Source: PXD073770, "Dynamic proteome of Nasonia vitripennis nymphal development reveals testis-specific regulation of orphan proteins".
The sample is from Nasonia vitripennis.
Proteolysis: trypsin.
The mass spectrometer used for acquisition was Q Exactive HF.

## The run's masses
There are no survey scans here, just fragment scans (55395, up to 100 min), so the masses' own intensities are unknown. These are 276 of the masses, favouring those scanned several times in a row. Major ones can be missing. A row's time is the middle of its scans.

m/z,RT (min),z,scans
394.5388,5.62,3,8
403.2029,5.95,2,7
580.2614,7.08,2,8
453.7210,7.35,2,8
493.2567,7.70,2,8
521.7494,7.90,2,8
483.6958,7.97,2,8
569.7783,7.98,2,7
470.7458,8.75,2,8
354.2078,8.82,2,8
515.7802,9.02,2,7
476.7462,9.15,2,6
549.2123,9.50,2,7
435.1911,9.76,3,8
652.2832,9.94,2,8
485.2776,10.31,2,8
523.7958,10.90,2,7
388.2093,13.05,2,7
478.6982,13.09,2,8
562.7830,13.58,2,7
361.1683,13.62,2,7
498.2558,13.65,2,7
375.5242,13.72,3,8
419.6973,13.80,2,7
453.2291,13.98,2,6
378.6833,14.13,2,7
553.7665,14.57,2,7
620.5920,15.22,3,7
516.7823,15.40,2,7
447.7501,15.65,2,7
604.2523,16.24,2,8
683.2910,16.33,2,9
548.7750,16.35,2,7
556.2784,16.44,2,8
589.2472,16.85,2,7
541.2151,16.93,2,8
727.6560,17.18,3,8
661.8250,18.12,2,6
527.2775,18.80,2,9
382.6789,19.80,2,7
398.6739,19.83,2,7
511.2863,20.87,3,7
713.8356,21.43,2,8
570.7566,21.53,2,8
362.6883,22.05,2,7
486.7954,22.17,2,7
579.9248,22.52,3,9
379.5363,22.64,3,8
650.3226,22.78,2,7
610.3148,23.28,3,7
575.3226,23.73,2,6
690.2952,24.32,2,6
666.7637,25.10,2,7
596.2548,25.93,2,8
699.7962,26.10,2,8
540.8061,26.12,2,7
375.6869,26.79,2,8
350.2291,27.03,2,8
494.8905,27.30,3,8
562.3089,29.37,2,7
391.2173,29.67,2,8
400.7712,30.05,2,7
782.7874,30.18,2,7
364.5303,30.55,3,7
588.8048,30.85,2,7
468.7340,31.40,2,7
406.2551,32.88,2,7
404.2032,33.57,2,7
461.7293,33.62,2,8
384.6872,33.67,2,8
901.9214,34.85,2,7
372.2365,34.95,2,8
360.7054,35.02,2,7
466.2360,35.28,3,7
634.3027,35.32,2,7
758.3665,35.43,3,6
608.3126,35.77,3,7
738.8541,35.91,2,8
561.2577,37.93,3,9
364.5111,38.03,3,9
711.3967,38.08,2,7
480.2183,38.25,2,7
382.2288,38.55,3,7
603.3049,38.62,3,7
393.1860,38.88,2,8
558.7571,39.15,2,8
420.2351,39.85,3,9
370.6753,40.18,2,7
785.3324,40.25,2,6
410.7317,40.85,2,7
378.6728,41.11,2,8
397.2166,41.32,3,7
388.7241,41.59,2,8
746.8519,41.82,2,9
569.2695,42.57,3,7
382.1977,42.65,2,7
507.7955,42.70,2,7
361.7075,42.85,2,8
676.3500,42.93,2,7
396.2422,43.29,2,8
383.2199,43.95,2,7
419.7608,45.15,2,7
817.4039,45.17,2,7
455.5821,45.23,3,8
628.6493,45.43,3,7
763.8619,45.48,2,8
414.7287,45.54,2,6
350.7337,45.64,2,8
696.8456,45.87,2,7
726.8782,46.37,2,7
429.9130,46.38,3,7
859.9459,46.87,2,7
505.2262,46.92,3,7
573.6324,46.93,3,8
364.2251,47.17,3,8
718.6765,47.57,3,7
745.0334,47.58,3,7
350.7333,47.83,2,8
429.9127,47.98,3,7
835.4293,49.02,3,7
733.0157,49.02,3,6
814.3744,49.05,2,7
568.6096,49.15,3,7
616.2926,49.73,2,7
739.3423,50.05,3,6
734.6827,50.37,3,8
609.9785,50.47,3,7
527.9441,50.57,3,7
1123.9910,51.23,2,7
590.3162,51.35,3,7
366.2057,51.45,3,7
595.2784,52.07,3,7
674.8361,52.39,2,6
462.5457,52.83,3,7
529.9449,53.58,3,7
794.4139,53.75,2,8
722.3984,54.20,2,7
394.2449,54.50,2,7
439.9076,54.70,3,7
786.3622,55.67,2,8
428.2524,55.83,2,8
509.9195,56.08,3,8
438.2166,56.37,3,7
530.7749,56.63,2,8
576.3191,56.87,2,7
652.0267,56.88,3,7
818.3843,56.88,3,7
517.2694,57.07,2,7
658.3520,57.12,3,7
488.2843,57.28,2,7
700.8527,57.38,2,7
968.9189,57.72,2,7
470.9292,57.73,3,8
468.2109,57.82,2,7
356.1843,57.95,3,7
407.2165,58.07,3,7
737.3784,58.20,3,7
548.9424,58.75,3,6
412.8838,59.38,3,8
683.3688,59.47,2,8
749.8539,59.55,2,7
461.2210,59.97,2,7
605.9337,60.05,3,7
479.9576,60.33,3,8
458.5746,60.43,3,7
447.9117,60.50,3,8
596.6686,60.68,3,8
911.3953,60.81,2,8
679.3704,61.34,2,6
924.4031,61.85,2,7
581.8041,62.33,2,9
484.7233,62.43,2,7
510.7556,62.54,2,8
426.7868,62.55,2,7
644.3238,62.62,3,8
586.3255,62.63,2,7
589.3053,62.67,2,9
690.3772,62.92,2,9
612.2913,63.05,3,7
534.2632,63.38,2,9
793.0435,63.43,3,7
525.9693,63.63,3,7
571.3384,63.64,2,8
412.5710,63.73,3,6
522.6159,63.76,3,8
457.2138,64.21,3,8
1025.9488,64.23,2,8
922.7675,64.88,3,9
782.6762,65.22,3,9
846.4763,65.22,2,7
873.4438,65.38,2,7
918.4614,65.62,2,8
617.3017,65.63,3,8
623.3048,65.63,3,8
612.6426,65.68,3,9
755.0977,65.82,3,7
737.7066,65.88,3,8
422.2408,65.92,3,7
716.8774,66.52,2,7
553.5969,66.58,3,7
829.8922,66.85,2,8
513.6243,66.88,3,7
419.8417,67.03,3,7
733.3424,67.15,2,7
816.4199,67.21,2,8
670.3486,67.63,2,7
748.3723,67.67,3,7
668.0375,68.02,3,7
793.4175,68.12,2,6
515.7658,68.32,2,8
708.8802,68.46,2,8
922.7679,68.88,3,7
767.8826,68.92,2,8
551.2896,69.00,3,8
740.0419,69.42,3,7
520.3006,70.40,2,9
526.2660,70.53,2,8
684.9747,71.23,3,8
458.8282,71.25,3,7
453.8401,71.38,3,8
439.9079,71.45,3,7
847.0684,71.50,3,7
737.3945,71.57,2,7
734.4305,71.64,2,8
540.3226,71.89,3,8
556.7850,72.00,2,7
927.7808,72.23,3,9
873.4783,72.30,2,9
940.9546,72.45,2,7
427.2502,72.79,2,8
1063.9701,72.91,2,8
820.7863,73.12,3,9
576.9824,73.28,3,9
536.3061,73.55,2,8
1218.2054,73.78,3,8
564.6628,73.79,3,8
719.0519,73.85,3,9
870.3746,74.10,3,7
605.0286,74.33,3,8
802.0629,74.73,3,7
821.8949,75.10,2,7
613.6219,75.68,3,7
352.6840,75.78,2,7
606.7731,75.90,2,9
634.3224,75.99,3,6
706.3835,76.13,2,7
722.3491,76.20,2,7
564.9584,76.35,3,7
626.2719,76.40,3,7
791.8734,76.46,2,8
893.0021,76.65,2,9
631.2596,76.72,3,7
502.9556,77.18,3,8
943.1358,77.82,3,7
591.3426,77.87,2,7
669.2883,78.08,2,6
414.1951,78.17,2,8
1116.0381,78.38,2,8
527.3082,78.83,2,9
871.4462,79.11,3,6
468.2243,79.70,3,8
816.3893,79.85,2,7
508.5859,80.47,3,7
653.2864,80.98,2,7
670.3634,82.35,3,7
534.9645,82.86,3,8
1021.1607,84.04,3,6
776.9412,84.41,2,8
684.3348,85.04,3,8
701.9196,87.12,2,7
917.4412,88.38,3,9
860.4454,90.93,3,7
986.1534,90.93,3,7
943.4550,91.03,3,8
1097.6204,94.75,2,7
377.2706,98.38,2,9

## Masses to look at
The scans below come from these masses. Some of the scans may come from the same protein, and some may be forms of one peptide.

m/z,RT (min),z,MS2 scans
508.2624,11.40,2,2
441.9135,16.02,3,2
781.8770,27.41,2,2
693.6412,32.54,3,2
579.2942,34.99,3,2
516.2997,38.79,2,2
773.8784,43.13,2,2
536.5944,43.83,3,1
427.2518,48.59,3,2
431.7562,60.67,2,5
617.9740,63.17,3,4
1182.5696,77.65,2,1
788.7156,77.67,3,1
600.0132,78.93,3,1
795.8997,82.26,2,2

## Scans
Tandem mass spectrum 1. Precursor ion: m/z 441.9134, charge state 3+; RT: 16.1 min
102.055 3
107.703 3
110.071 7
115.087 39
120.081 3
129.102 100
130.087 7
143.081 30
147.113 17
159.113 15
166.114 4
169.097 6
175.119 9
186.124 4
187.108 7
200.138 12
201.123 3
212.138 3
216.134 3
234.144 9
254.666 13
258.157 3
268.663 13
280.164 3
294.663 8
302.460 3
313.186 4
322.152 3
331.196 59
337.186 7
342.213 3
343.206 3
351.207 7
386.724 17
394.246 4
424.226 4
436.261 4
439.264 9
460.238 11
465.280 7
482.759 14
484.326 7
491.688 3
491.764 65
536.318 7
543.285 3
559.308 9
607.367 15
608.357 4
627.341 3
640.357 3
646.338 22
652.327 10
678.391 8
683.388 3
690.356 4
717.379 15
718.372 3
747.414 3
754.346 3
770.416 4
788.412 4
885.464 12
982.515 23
Peak labels: no assignments
Proposed peptides: unidentified

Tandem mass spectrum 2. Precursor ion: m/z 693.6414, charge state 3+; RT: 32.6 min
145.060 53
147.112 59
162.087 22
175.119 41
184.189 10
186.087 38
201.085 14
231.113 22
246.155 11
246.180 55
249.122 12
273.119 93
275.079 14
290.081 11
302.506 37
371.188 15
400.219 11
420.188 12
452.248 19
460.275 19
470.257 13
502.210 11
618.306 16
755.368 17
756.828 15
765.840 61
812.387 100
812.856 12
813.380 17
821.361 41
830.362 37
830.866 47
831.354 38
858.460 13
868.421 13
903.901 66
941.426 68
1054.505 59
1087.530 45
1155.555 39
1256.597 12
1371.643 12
Peak labels:
147.112: y1
246.180: y2
618.306: y5
755.368: y6
812.387: y7
941.426: y8
1054.505: y9
1155.555: y10
1256.597: y11
765.840: y13(2+)
830.362: y14(2+)
903.901: y15(2+)
145.060: b2
273.119: b3
420.188: b4
756.828: y13-H2O(2+)
821.361: y14-H2O(2+)
186.087: int. GQ
275.079: int. C[+57.0215]N
290.081: int. EC[+57.0215]
830.866: y14(2+) 13C
Proposed peptides:
#1 SGQFEC[+57.0215]NTTLEGHENEVK | confident, 99%
Protein: Probable cytosolic iron-sulfur protein assembly protein Ciao1 (100119325, A0A7M7HA95)

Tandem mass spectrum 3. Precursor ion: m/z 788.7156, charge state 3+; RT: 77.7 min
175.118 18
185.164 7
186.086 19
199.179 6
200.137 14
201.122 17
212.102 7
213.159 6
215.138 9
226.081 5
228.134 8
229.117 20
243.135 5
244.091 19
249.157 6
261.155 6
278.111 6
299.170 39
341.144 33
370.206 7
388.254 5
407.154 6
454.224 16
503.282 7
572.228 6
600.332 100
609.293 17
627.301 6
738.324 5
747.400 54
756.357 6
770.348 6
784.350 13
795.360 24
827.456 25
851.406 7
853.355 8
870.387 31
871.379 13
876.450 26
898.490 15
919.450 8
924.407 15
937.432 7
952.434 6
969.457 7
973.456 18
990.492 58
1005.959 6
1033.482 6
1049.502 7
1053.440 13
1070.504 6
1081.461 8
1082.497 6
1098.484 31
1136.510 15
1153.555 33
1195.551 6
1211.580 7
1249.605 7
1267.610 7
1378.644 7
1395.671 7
Peak labels:
388.254: y3
503.282: y4
600.332: y5
747.400: y6
876.450: y7
990.492: y8
1153.555: y9
1395.671: y11
1033.482: y17(2+)
186.086: b2
299.170: b3
370.206: b4
627.301: b6
870.387: b8
969.457: b9
1098.484: b10
1211.580: b11
243.135: y4-H2O(2+)
973.456: y8-NH3
1136.510: y9-NH3
1249.605: y10-NH3
1378.644: y11-NH3
609.293: b6-H2O
853.355: b8-NH3
952.434: b9-NH3
1081.461: b10-NH3
1070.504: a10
201.122: int. EV-CO
226.081: int. EN-H2O
229.117: int. EV
244.091: int. EN
278.111: int. YN
341.144: int. PDQ
407.154: int. YNE
454.224: int. PDQI
Proposed peptides:
#1 NALAQENEVELYNEFPDQIK | confident, 99%
Protein: Rab7 (100114458, K7IQZ8)

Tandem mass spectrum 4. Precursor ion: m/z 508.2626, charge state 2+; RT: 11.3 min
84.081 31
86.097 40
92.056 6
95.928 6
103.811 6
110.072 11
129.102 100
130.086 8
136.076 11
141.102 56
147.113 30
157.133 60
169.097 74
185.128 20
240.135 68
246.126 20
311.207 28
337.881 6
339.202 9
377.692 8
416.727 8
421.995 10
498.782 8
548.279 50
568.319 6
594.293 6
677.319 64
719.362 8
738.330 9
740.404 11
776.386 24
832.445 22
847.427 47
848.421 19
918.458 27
Peak labels:
548.279: y5
677.319: y6
776.386: y7
847.427: y8
918.458: y9
169.097: b2
240.135: b3
339.202: b4
141.102: a2
311.207: a4
Proposed peptides:
#1 PAAVEGTTNR | confident, 99%
Protein: H15 domain-containing protein (100121809, A0A7M7LMQ1)

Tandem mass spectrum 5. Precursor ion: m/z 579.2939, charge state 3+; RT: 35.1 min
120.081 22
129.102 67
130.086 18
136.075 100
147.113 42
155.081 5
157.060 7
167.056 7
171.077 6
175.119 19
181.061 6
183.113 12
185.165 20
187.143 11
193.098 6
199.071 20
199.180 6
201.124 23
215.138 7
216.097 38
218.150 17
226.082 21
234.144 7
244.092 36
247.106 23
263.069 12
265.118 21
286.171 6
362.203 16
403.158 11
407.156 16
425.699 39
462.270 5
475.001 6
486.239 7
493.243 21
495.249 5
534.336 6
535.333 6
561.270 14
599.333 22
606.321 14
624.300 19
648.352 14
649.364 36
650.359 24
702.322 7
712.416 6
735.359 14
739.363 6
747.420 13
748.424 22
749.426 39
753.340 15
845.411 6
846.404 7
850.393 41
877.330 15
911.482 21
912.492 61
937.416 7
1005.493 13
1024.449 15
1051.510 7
Peak labels:
147.113: y1
234.144: y2
495.249: y4
624.300: y5
753.340: y6
850.393: y7
425.699: y7(2+)
937.416: y8
1024.449: y9
486.239: b4
599.333: b5
712.416: b6
129.102: y1-H2O
130.086: y1-NH3
120.081: Imm-F
136.075: Imm-Y
Proposed peptides:
#1 KGHYLISSPEENFSK | confident, 99%
Protein: H15 domain-containing protein (100121809, A0A7M7LMQ1)

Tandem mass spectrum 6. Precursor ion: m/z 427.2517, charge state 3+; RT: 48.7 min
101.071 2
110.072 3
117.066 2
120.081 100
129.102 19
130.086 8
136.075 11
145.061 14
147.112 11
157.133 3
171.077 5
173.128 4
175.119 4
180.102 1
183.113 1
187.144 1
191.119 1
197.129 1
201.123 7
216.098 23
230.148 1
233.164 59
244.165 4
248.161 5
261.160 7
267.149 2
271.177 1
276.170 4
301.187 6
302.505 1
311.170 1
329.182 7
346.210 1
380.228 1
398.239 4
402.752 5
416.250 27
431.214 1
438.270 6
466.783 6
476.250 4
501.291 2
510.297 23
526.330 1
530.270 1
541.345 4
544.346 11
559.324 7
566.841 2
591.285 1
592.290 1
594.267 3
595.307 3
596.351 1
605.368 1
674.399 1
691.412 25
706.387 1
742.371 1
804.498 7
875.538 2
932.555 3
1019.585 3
Peak labels:
147.112: y1
248.161: y2
416.250: y4
544.346: y5
691.412: y6
346.210: y6(2+)
804.498: y7
402.752: y7(2+)
875.538: y8
438.270: y8(2+)
932.555: y9
466.783: y9(2+)
1019.585: y10
510.297: y10(2+)
566.841: y11(2+)
261.160: b2
476.250: b5
129.102: y1-H2O
130.086: y1-NH3
230.148: y2-H2O
301.187: y3-H2O
398.239: y4-H2O
526.330: y5-H2O
501.291: y10-H2O(2+)
233.164: a2
117.066: int. SG-CO
145.061: int. SG
173.128: int. IS-CO
183.113: int. IS-H2O
201.123: int. IS
216.098: int. SGA
276.170: int. FK
329.182: int. ISGA
120.081: Imm-F
Proposed peptides:
#1 FISGALFKPATK | confident, 99%
Protein: H15 domain-containing protein (100121809, A0A7M7LMQ1)

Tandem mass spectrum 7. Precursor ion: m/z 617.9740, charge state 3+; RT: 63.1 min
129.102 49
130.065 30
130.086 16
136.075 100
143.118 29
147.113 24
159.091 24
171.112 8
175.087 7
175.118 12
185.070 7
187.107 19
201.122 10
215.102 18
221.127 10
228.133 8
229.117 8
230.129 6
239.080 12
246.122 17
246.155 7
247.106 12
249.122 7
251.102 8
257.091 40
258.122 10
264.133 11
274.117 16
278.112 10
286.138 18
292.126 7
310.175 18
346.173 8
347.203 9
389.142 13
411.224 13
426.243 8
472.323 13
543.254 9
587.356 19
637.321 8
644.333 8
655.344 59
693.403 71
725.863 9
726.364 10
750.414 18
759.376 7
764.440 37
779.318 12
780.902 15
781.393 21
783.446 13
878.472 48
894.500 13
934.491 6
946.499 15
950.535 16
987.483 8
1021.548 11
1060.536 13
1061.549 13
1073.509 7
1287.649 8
Peak labels: no assignments
Proposed peptides: unknown

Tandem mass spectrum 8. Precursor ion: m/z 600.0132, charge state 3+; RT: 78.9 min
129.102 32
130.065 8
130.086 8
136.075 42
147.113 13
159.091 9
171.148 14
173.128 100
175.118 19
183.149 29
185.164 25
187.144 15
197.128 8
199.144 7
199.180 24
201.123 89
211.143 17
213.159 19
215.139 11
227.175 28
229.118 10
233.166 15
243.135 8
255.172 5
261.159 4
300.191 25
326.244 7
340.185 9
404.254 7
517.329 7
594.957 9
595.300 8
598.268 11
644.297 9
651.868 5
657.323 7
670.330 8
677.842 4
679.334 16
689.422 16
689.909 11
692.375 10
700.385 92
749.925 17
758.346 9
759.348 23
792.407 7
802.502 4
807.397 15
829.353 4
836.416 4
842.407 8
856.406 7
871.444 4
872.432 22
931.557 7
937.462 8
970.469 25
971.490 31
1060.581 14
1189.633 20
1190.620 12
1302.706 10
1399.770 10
Peak labels:
147.113: y1
404.254: y3
517.329: y4
689.422: y6
802.502: y7
931.557: y8
1060.581: y9
1189.633: y10
1302.706: y11
651.868: y11(2+)
1399.770: y12
700.385: y12(2+)
749.925: y13(2+)
201.123: b2
300.191: b3
129.102: y1-H2O
130.086: y1-NH3
173.128: a2
171.148: int. VV-CO
183.149: int. PL-CO
185.164: int. LV-CO
187.144: int. IT-CO
197.128: int. VP
199.144: int. VV
211.143: int. PL
213.159: int. LV
215.139: int. IT
243.135: int. LE
340.185: int. PLE
598.268: int. PLEEE
Proposed peptides:
#1 SLVVPLEEEITALKEK | confident, 99%
Protein: FYVE-type domain-containing protein (A0A7M7J0T8)

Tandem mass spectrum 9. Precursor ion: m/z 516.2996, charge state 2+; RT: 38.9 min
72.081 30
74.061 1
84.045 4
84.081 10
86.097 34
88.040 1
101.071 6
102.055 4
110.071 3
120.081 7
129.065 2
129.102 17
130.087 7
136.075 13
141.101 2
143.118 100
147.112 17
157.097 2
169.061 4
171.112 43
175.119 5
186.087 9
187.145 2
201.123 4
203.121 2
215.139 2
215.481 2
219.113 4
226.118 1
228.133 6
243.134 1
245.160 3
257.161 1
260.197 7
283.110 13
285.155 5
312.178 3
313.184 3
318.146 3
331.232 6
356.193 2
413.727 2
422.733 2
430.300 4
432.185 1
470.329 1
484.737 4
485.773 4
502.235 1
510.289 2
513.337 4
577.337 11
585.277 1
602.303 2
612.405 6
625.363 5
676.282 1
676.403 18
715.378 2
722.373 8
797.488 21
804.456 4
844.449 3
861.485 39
Peak labels:
147.112: y1
260.197: y2
331.232: y3
430.300: y4
577.337: y5
676.403: y6
804.456: y7
861.485: y8
171.112: b2
228.133: b3
356.193: b4
602.303: b6
129.102: y1-H2O
130.087: y1-NH3
513.337: y5-CH4SO
612.405: y6-CH4SO
797.488: y8-CH4SO
844.449: y8-NH3
422.733: y8-NH3(2+)
143.118: a2
157.097: int. VG
186.087: int. GQ
285.155: int. VGQ
318.146: int. M[+15.9949]VA
72.081: Imm-V
84.045: Imm-Q-NH3
84.081: Imm-K-NH3
86.097: Imm-L/I
101.071: Imm-Q
Proposed peptides:
#1 AVGQVM[+15.9949]VALK | confident, 99%
Protein: H15 domain-containing protein (100121809, A0A7M7LMQ1)

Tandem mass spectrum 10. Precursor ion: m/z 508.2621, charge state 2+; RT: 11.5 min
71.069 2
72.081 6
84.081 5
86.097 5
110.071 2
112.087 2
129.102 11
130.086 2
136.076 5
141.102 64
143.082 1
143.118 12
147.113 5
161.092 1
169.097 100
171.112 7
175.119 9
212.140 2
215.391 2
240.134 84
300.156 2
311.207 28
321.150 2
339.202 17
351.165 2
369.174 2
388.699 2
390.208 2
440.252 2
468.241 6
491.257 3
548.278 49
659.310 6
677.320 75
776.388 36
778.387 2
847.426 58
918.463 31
Same precursor as scan 4 and at about the same time. The peaks in common include that scan's b2, b3, b4, y5, y6, y7, y8 and y9.
Peak labels:
175.119: y1
390.208: y3
491.257: y4
548.278: y5
677.320: y6
776.388: y7
388.699: y7(2+)
847.426: y8
918.463: y9
169.097: b2
240.134: b3
339.202: b4
468.241: b5
659.310: y6-H2O
141.102: a2
212.140: a3
311.207: a4
440.252: a5
143.082: int. AA
143.118: int. AV-CO
171.112: int. AV
300.156: int. AVE
72.081: Imm-V
112.087: Imm-R-NH3
Proposed peptides:
#1 PAAVEGTTNR | confident, 99%
Protein: H15 domain-containing protein (100121809, A0A7M7LMQ1)

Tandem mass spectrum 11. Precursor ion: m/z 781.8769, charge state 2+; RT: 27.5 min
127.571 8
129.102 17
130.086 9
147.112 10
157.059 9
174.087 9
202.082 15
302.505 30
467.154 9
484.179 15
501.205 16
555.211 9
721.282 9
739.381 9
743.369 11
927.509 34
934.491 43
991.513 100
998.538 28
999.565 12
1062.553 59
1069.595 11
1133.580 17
Peak labels:
147.112: y1
934.491: y8
991.513: y9
1062.553: y10
1133.580: y11
202.082: b2
501.205: b5
129.102: y1-H2O
130.086: y1-NH3
927.509: y9-CH4SO
1069.595: y11-CH4SO
484.179: b5-NH3
555.211: b6-NH3
174.087: a2
Proposed peptides:
#1 NSNNAAGPTM[+15.9949]TEIVK | probable, 90%
Protein: H15 domain-containing protein (100121809, A0A7M7LMQ1)

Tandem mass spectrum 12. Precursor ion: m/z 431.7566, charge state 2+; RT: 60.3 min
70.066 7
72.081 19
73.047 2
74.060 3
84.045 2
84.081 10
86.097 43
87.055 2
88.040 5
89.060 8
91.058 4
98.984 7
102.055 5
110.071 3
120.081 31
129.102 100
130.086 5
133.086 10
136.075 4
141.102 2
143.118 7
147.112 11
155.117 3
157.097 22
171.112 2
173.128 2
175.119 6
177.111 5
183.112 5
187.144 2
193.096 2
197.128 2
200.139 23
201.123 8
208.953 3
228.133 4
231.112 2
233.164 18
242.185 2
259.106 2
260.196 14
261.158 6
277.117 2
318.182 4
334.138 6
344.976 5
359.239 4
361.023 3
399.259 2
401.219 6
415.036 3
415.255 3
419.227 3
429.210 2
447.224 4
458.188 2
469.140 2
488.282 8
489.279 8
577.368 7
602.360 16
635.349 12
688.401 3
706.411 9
Peak labels:
147.112: y1
260.196: y2
577.368: y5
706.411: y6
157.097: b2
130.086: y1-NH3
242.185: y2-H2O
688.401: y6-H2O
129.102: a2
143.118: int. GI-CO
171.112: int. GI
259.106: int. EF-H2O
277.117: int. EF
318.182: int. FGI
334.138: int. EFG
447.224: int. EFGI
72.081: Imm-V
84.045: Imm-E-H2O
84.081: Imm-K-NH3
86.097: Imm-L/I
102.055: Imm-E
120.081: Imm-F
Proposed peptides:
#1 GVEFGILK | possible, 60%
Protein: H15 domain-containing protein (100121809, A0A7M7LMQ1), if the peptide is right

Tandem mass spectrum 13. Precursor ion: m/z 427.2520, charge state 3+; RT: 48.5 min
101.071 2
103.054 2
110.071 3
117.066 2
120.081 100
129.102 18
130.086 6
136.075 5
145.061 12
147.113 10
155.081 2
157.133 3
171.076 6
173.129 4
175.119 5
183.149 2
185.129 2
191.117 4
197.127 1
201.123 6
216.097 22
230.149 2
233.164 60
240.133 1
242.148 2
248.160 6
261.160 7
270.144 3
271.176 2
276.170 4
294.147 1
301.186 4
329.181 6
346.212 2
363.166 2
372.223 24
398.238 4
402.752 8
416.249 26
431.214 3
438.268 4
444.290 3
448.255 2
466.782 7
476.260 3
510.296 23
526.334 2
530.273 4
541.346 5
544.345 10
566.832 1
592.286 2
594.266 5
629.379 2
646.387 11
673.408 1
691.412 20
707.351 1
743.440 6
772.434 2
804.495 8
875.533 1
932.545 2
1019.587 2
Same precursor as scan 6 and at about the same time. Recurring here: scan 6's y6(2+), y7, y7(2+), y8, y8(2+), y9(2+), y10 and y10(2+).
Peak labels:
147.113: y1
248.160: y2
416.249: y4
544.345: y5
691.412: y6
346.212: y6(2+)
804.495: y7
402.752: y7(2+)
875.533: y8
438.268: y8(2+)
466.782: y9(2+)
1019.587: y10
510.296: y10(2+)
261.160: b2
129.102: y1-H2O
130.086: y1-NH3
230.149: y2-H2O
301.186: y3-H2O
398.238: y4-H2O
526.334: y5-H2O
673.408: y6-H2O
233.164: a2
117.066: int. SG-CO
145.061: int. SG
157.133: int. AL-CO
173.129: int. IS-CO
185.129: int. AL
201.123: int. IS
216.097: int. SGA
242.148: int. GAL
270.144: int. PAT
276.170: int. FK
329.181: int. ISGA
120.081: Imm-F
Proposed peptides:
#1 FISGALFKPATK | confident, 99%
Protein: H15 domain-containing protein (100121809, A0A7M7LMQ1)

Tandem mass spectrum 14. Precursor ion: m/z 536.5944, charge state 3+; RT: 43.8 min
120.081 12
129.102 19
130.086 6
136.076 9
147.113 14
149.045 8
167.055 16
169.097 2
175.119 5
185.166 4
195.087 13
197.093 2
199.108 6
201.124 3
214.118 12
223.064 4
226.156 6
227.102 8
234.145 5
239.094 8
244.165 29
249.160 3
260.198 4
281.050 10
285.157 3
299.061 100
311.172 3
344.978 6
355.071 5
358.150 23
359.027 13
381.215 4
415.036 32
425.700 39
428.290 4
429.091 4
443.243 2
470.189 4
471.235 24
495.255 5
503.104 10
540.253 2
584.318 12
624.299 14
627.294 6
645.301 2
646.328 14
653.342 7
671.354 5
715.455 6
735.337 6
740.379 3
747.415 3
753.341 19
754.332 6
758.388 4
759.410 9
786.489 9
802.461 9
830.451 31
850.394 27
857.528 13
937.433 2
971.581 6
Relative to scan 5, the neutral mass is about 128.10 Da lighter. Recurring here: scan 5's y1, y2, y4, y5, y6, y7, y7(2+) and y8. Moved by the same mass: that scan's b4 to 358.150 (b3 here), b5 to 471.235 (b4 here), b6 to 584.318 (b5 here).
Peak labels:
147.113: y1
234.145: y2
381.215: y3
495.255: y4
624.299: y5
753.341: y6
850.394: y7
425.700: y7(2+)
937.433: y8
195.087: b2
358.150: b3
471.235: b4
584.318: b5
671.354: b6
758.388: b7
129.102: y1-H2O
130.086: y1-NH3
735.337: y6-H2O
653.342: b6-H2O
740.379: b7-H2O
443.243: a4
470.189: int. PEEN
120.081: Imm-F
136.076: Imm-Y
Proposed peptides:
#1 GHYLISSPEENFSK | confident, 99%
Protein: H15 domain-containing protein (100121809, A0A7M7LMQ1)

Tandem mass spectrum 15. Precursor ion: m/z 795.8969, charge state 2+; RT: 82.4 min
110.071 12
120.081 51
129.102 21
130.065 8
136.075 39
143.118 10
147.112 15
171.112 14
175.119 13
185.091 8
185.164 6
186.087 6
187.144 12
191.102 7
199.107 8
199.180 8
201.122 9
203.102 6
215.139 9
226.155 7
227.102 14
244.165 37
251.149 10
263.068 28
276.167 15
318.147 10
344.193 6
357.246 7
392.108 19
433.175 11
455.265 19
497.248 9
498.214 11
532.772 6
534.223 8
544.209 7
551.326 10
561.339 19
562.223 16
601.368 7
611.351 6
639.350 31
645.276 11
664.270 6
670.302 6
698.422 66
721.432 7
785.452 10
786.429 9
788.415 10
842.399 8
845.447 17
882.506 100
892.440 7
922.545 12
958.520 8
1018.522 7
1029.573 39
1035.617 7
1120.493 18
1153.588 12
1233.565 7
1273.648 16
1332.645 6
Peak labels:
147.112: y1
244.165: y2
357.246: y3
601.368: y5
698.422: y6
785.452: y7
882.506: y8
1029.573: y9
1273.648: y11
171.112: b2
318.147: b3
433.175: b4
129.102: y1-H2O
226.155: y2-H2O
498.214: b5-CH4SO
544.209: b5-H2O
143.118: a2
185.091: int. PS
263.068: int. M[+15.9949]D
392.108: int. M[+15.9949]DE
455.265: int. PPFL
639.350: int. PSPPFL
120.081: Imm-F
Proposed peptides:
#1 GLM[+15.9949]DEFPSPPFLPK | confident, 99%
Protein: H15 domain-containing protein (100121809, A0A7M7LMQ1)

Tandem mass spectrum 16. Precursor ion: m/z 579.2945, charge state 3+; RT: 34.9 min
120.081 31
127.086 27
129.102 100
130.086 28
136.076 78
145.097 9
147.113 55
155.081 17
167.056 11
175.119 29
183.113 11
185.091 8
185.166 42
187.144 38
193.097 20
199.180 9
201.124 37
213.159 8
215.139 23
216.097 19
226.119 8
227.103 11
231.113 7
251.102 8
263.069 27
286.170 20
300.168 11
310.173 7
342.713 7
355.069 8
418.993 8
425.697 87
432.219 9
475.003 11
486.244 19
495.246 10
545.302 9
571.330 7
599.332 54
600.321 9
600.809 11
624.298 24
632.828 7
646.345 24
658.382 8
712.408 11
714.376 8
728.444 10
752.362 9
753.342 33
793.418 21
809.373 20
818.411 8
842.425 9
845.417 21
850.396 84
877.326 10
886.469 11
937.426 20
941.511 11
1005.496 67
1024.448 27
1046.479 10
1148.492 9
The same precursor as scan 5 and at about the same time. Shared peaks include that scan's b6, y1, y5, y6, y7, y7(2+), y8 and y9.
Peak labels:
147.113: y1
624.298: y5
753.342: y6
850.396: y7
425.697: y7(2+)
937.426: y8
1024.448: y9
486.244: b4
599.332: b5
300.168: b5(2+)
712.408: b6
886.469: b8
129.102: y1-H2O
130.086: y1-NH3
571.330: a5
183.113: int. IS-H2O
185.091: int. SP
201.124: int. IS
227.103: int. PE
120.081: Imm-F
136.076: Imm-Y
Proposed peptides:
#1 KGHYLISSPEENFSK | confident, 99%
Protein: H15 domain-containing protein (100121809, A0A7M7LMQ1)

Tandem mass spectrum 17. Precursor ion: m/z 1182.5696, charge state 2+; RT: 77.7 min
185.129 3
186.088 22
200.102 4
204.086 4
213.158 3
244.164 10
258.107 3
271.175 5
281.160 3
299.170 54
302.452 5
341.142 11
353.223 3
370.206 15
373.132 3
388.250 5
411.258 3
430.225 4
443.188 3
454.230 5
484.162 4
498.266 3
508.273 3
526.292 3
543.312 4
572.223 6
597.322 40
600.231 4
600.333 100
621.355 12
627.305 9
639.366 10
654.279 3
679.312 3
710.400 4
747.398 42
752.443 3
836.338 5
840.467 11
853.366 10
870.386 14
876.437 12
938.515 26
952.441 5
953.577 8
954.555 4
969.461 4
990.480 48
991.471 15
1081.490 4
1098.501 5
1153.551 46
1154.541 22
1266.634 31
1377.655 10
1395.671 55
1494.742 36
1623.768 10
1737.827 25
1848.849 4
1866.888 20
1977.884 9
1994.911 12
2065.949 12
The same neutral mass as scan 3, at another charge and at about the same time. The peaks in common include scan 3's b10, y3, y5, y6, y7, y8, y9 and y11.
Peak labels:
388.250: y3
600.333: y5
747.398: y6
876.437: y7
990.480: y8
1153.551: y9
1266.634: y10
1395.671: y11
1494.742: y12
1623.768: y13
1737.827: y14
1866.888: y15
1994.911: y16
2065.949: y17
186.088: b2
299.170: b3
370.206: b4
498.266: b5
627.305: b6
870.386: b8
969.461: b9
1098.501: b10
1377.655: y11-H2O
1848.849: y15-H2O
1977.884: y16-NH3
281.160: b3-H2O
853.366: b8-NH3
952.441: b9-NH3
1081.490: b10-NH3
271.175: a3
185.129: int. AL
200.102: int. AQ
258.107: int. QE
341.142: int. PDQ
373.132: int. ENE
443.188: int. AQEN
454.230: int. PDQI
Proposed peptides:
#1 NALAQENEVELYNEFPDQIK | confident, 99%
Protein: Rab7 (100114458, K7IQZ8)

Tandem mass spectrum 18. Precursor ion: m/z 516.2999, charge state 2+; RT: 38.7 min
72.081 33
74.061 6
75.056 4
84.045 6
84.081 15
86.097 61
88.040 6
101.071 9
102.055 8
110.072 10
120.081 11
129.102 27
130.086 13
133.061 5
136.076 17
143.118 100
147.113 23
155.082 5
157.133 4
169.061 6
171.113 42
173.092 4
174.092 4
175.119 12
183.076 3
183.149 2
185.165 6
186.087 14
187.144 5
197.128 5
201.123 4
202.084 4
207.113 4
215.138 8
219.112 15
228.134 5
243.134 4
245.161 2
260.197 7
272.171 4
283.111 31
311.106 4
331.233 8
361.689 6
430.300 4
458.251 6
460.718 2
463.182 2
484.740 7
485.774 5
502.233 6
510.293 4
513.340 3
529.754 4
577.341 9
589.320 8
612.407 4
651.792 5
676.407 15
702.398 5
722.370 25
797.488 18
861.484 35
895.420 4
The same precursor as scan 9 and at about the same time. Shared peaks include scan 9's b3, y1, y2, y3, y4, y5, y6 and y8.
Peak labels:
147.113: y1
260.197: y2
331.233: y3
430.300: y4
577.341: y5
676.407: y6
861.484: y8
171.113: b2
228.134: b3
129.102: y1-H2O
130.086: y1-NH3
513.340: y5-CH4SO
612.407: y6-CH4SO
797.488: y8-CH4SO
143.118: a2
186.087: int. GQ
72.081: Imm-V
84.045: Imm-Q-NH3
84.081: Imm-K-NH3
86.097: Imm-L/I
101.071: Imm-Q
Proposed peptides:
#1 AVGQVM[+15.9949]VALK | confident, 99%
Protein: H15 domain-containing protein (100121809, A0A7M7LMQ1)

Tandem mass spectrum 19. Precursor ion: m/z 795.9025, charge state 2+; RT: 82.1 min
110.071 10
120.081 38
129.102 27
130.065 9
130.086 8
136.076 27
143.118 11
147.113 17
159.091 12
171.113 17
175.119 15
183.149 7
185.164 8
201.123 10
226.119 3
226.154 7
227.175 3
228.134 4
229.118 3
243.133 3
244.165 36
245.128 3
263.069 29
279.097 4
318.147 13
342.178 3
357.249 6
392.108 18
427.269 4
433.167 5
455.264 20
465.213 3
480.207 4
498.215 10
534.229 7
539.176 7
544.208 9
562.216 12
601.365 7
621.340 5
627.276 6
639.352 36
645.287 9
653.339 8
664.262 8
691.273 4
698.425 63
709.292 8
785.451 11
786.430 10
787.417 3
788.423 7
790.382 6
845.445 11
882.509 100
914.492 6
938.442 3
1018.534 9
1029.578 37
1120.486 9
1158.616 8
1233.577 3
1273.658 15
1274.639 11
Same precursor as scan 15 and at about the same time. Shared peaks include scan 15's y2, y3, y5, y6, y7, y8, y9 and y11.
Peak labels:
147.113: y1
244.165: y2
357.249: y3
601.365: y5
698.425: y6
785.451: y7
882.509: y8
1029.578: y9
1158.616: y10
1273.658: y11
171.113: b2
318.147: b3
433.167: b4
562.216: b5
709.292: b6
129.102: y1-H2O
130.086: y1-NH3
226.154: y2-H2O
544.208: b5-H2O
645.287: b6-CH4SO
691.273: b6-H2O
143.118: a2
245.128: int. FP
263.069: int. M[+15.9949]D
342.178: int. PPF
455.264: int. PPFL
539.176: int. M[+15.9949]DEF
639.352: int. PSPPFL
120.081: Imm-F
Proposed peptides:
#1 GLM[+15.9949]DEFPSPPFLPK | probable, 90%
Protein: H15 domain-containing protein (100121809, A0A7M7LMQ1)

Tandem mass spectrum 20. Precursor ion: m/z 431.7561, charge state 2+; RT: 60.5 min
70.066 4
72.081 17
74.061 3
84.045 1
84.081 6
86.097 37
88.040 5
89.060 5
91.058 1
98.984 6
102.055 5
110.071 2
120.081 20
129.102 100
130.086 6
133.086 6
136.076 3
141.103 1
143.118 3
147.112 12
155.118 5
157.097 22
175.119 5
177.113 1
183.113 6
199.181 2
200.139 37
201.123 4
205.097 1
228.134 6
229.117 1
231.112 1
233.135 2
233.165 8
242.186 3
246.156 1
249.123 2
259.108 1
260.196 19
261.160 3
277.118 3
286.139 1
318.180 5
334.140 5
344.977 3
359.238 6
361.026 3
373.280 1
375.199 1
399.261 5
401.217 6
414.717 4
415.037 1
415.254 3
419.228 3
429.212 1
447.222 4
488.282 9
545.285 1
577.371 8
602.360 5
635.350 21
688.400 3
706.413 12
Peak labels:
147.112: y1
260.196: y2
373.280: y3
577.371: y5
706.413: y6
157.097: b2
286.139: b3
130.086: y1-NH3
242.186: y2-H2O
688.400: y6-H2O
129.102: a2
201.123: int. VE-CO
205.097: int. FG
229.117: int. VE
249.123: int. EF-CO
259.108: int. EF-H2O
277.118: int. EF
318.180: int. FGI
334.140: int. EFG
447.222: int. EFGI
72.081: Imm-V
84.045: Imm-E-H2O
84.081: Imm-K-NH3
86.097: Imm-L/I
102.055: Imm-E
120.081: Imm-F
Proposed peptides:
#1 GVEFGILK | likely, 80%
Protein: H15 domain-containing protein (100121809, A0A7M7LMQ1), if the peptide is right

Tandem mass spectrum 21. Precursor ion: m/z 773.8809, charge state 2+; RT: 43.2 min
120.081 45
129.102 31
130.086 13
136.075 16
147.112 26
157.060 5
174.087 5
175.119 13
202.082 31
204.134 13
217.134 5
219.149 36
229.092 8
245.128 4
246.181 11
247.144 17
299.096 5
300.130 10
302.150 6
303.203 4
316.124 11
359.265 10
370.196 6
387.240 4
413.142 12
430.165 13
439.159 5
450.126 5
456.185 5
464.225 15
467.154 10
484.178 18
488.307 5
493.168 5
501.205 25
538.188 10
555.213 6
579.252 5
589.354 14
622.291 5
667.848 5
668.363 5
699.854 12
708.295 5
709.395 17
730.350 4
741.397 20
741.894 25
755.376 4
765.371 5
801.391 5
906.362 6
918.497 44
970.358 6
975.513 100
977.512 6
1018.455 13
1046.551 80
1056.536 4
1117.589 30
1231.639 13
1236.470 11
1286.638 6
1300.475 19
Compared with scan 11, this peptide measures about 15.99 Da lighter. Recurring here: that scan's b2, b5 and y1. Moved by the same mass: that scan's y8 to 918.497, y9 to 975.513, y10 to 1046.551, y11 to 1117.589.
Peak labels:
147.112: y1
246.181: y2
359.265: y3
488.307: y4
589.354: y5
918.497: y8
975.513: y9
1046.551: y10
1117.589: y11
1231.639: y12
202.082: b2
316.124: b3
430.165: b4
501.205: b5
129.102: y1-H2O
130.086: y1-NH3
299.096: b3-NH3
413.142: b4-NH3
484.178: b5-NH3
555.213: b6-NH3
174.087: a2
765.371: p-NH3(2+)
229.092: int. NN
300.130: int. NNA
Proposed peptides:
#1 NSNNAAGPTMTEIVK | confident, 99%
Protein: H15 domain-containing protein (100121809, A0A7M7LMQ1)

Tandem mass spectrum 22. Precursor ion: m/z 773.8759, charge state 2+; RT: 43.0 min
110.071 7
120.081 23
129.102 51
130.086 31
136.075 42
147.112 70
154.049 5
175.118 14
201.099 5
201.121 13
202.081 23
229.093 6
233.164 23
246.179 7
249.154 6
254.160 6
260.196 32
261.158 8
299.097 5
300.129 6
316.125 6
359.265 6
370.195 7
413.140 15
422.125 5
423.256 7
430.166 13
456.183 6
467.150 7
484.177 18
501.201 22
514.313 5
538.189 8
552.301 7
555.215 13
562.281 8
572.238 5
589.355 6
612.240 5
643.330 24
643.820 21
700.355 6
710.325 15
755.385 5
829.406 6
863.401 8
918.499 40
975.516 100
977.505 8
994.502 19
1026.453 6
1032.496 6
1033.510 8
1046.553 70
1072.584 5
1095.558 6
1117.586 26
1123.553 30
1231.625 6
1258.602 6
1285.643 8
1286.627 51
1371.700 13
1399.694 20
The same precursor as scan 21 and at about the same time. Shared peaks include that scan's y2, y3, y5, y8, y9, y10, y11 and y12.
Peak labels:
147.112: y1
246.179: y2
359.265: y3
589.355: y5
918.499: y8
975.516: y9
1046.553: y10
1117.586: y11
1231.625: y12
202.081: b2
316.125: b3
430.166: b4
501.201: b5
572.238: b6
129.102: y1-H2O
130.086: y1-NH3
299.097: b3-NH3
413.140: b4-NH3
484.177: b5-NH3
555.215: b6-NH3
612.240: b7-NH3
201.099: int. NN-CO
229.093: int. NN
300.129: int. NNA
Proposed peptides:
#1 NSNNAAGPTMTEIVK | probable, 90%
Protein: H15 domain-containing protein (100121809, A0A7M7LMQ1)
Probable second peptide in the scan: FLPRPGPNDEYIK (2+), giving y2 260.196, b2 261.158, y3 423.256, b4 514.313, y4 552.301, b9 994.502, y9 1032.496, b10 1123.553, y11 1285.643, b12 1399.694

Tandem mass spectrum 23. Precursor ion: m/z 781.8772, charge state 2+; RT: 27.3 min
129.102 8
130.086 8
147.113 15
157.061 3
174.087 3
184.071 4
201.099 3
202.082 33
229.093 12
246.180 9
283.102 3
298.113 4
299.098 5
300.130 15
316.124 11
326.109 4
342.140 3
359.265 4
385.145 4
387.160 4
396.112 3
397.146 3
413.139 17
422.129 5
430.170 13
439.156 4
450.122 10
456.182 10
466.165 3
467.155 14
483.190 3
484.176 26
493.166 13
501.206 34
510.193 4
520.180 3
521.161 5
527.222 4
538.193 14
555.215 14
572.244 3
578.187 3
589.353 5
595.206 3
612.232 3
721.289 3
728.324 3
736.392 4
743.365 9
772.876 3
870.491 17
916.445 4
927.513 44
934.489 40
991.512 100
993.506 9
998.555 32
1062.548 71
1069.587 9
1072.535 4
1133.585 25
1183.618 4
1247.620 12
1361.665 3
Same precursor as scan 11 and at about the same time. Shared peaks include that scan's b2, b5, y1, y8, y9, y10 and y11.
Peak labels:
147.113: y1
246.180: y2
359.265: y3
589.353: y5
736.392: y6
934.489: y8
991.512: y9
1062.548: y10
1133.585: y11
1247.620: y12
1361.665: y13
202.082: b2
316.124: b3
430.170: b4
501.206: b5
572.244: b6
129.102: y1-H2O
130.086: y1-NH3
870.491: y8-CH4SO
927.513: y9-CH4SO
998.555: y10-CH4SO
1069.587: y11-CH4SO
184.071: b2-H2O
298.113: b3-H2O
299.098: b3-NH3
413.139: b4-NH3
483.190: b5-H2O
484.176: b5-NH3
555.215: b6-NH3
612.232: b7-NH3
174.087: a2
772.876: p-H2O(2+)
201.099: int. NN-CO
229.093: int. NN
300.130: int. NNA
387.160: int. SNNA
Proposed peptides:
#1 NSNNAAGPTM[+15.9949]TEIVK | confident, 99%
Protein: H15 domain-containing protein (100121809, A0A7M7LMQ1)

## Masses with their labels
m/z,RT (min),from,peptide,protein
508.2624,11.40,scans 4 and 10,PAAVEGTTNR,H15 domain-containing protein (A0A7M7LMQ1)
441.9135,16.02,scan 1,not assigned,-
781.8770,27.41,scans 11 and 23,NSNNAAGPTM[+15.9949]TEIVK,H15 domain-containing protein (A0A7M7LMQ1)
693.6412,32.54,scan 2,SGQFEC[+57.0215]NTTLEGHENEVK,Probable cytosolic iron-sulfur protein assembly protein Ciao1 (A0A7M7HA95)
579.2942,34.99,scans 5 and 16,KGHYLISSPEENFSK,H15 domain-containing protein (A0A7M7LMQ1)
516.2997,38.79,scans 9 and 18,AVGQVM[+15.9949]VALK,H15 domain-containing protein (A0A7M7LMQ1)
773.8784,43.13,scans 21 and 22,NSNNAAGPTMTEIVK,H15 domain-containing protein (A0A7M7LMQ1)
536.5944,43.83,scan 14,GHYLISSPEENFSK,H15 domain-containing protein (A0A7M7LMQ1)
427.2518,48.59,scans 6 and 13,FISGALFKPATK,H15 domain-containing protein (A0A7M7LMQ1)
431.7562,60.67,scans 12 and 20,GVEFGILK (uncertain),"H15 domain-containing protein (A0A7M7LMQ1), if the peptide is right"
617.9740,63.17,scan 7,not assigned,-
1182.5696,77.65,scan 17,NALAQENEVELYNEFPDQIK,Rab7 (K7IQZ8)
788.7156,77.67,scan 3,NALAQENEVELYNEFPDQIK,Rab7 (K7IQZ8)
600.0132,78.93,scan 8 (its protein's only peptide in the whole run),SLVVPLEEEITALKEK,FYVE-type domain-containing protein (A0A7M7J0T8) (rests on one peptide)
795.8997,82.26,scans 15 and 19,GLM[+15.9949]DEFPSPPFLPK,H15 domain-containing protein (A0A7M7LMQ1)

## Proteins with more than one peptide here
- Scans 4, 5, 6, 9, 10, 11, 13, 14, 15, 16, 18, 19, 21, 22 and 23: 7 peptides of H15 domain-containing protein (100121809, A0A7M7LMQ1). These scans cover residues 2-11, 26-62, 82-96 and 134-147 of its 148 residues. Scans 12 and 20 may belong here too.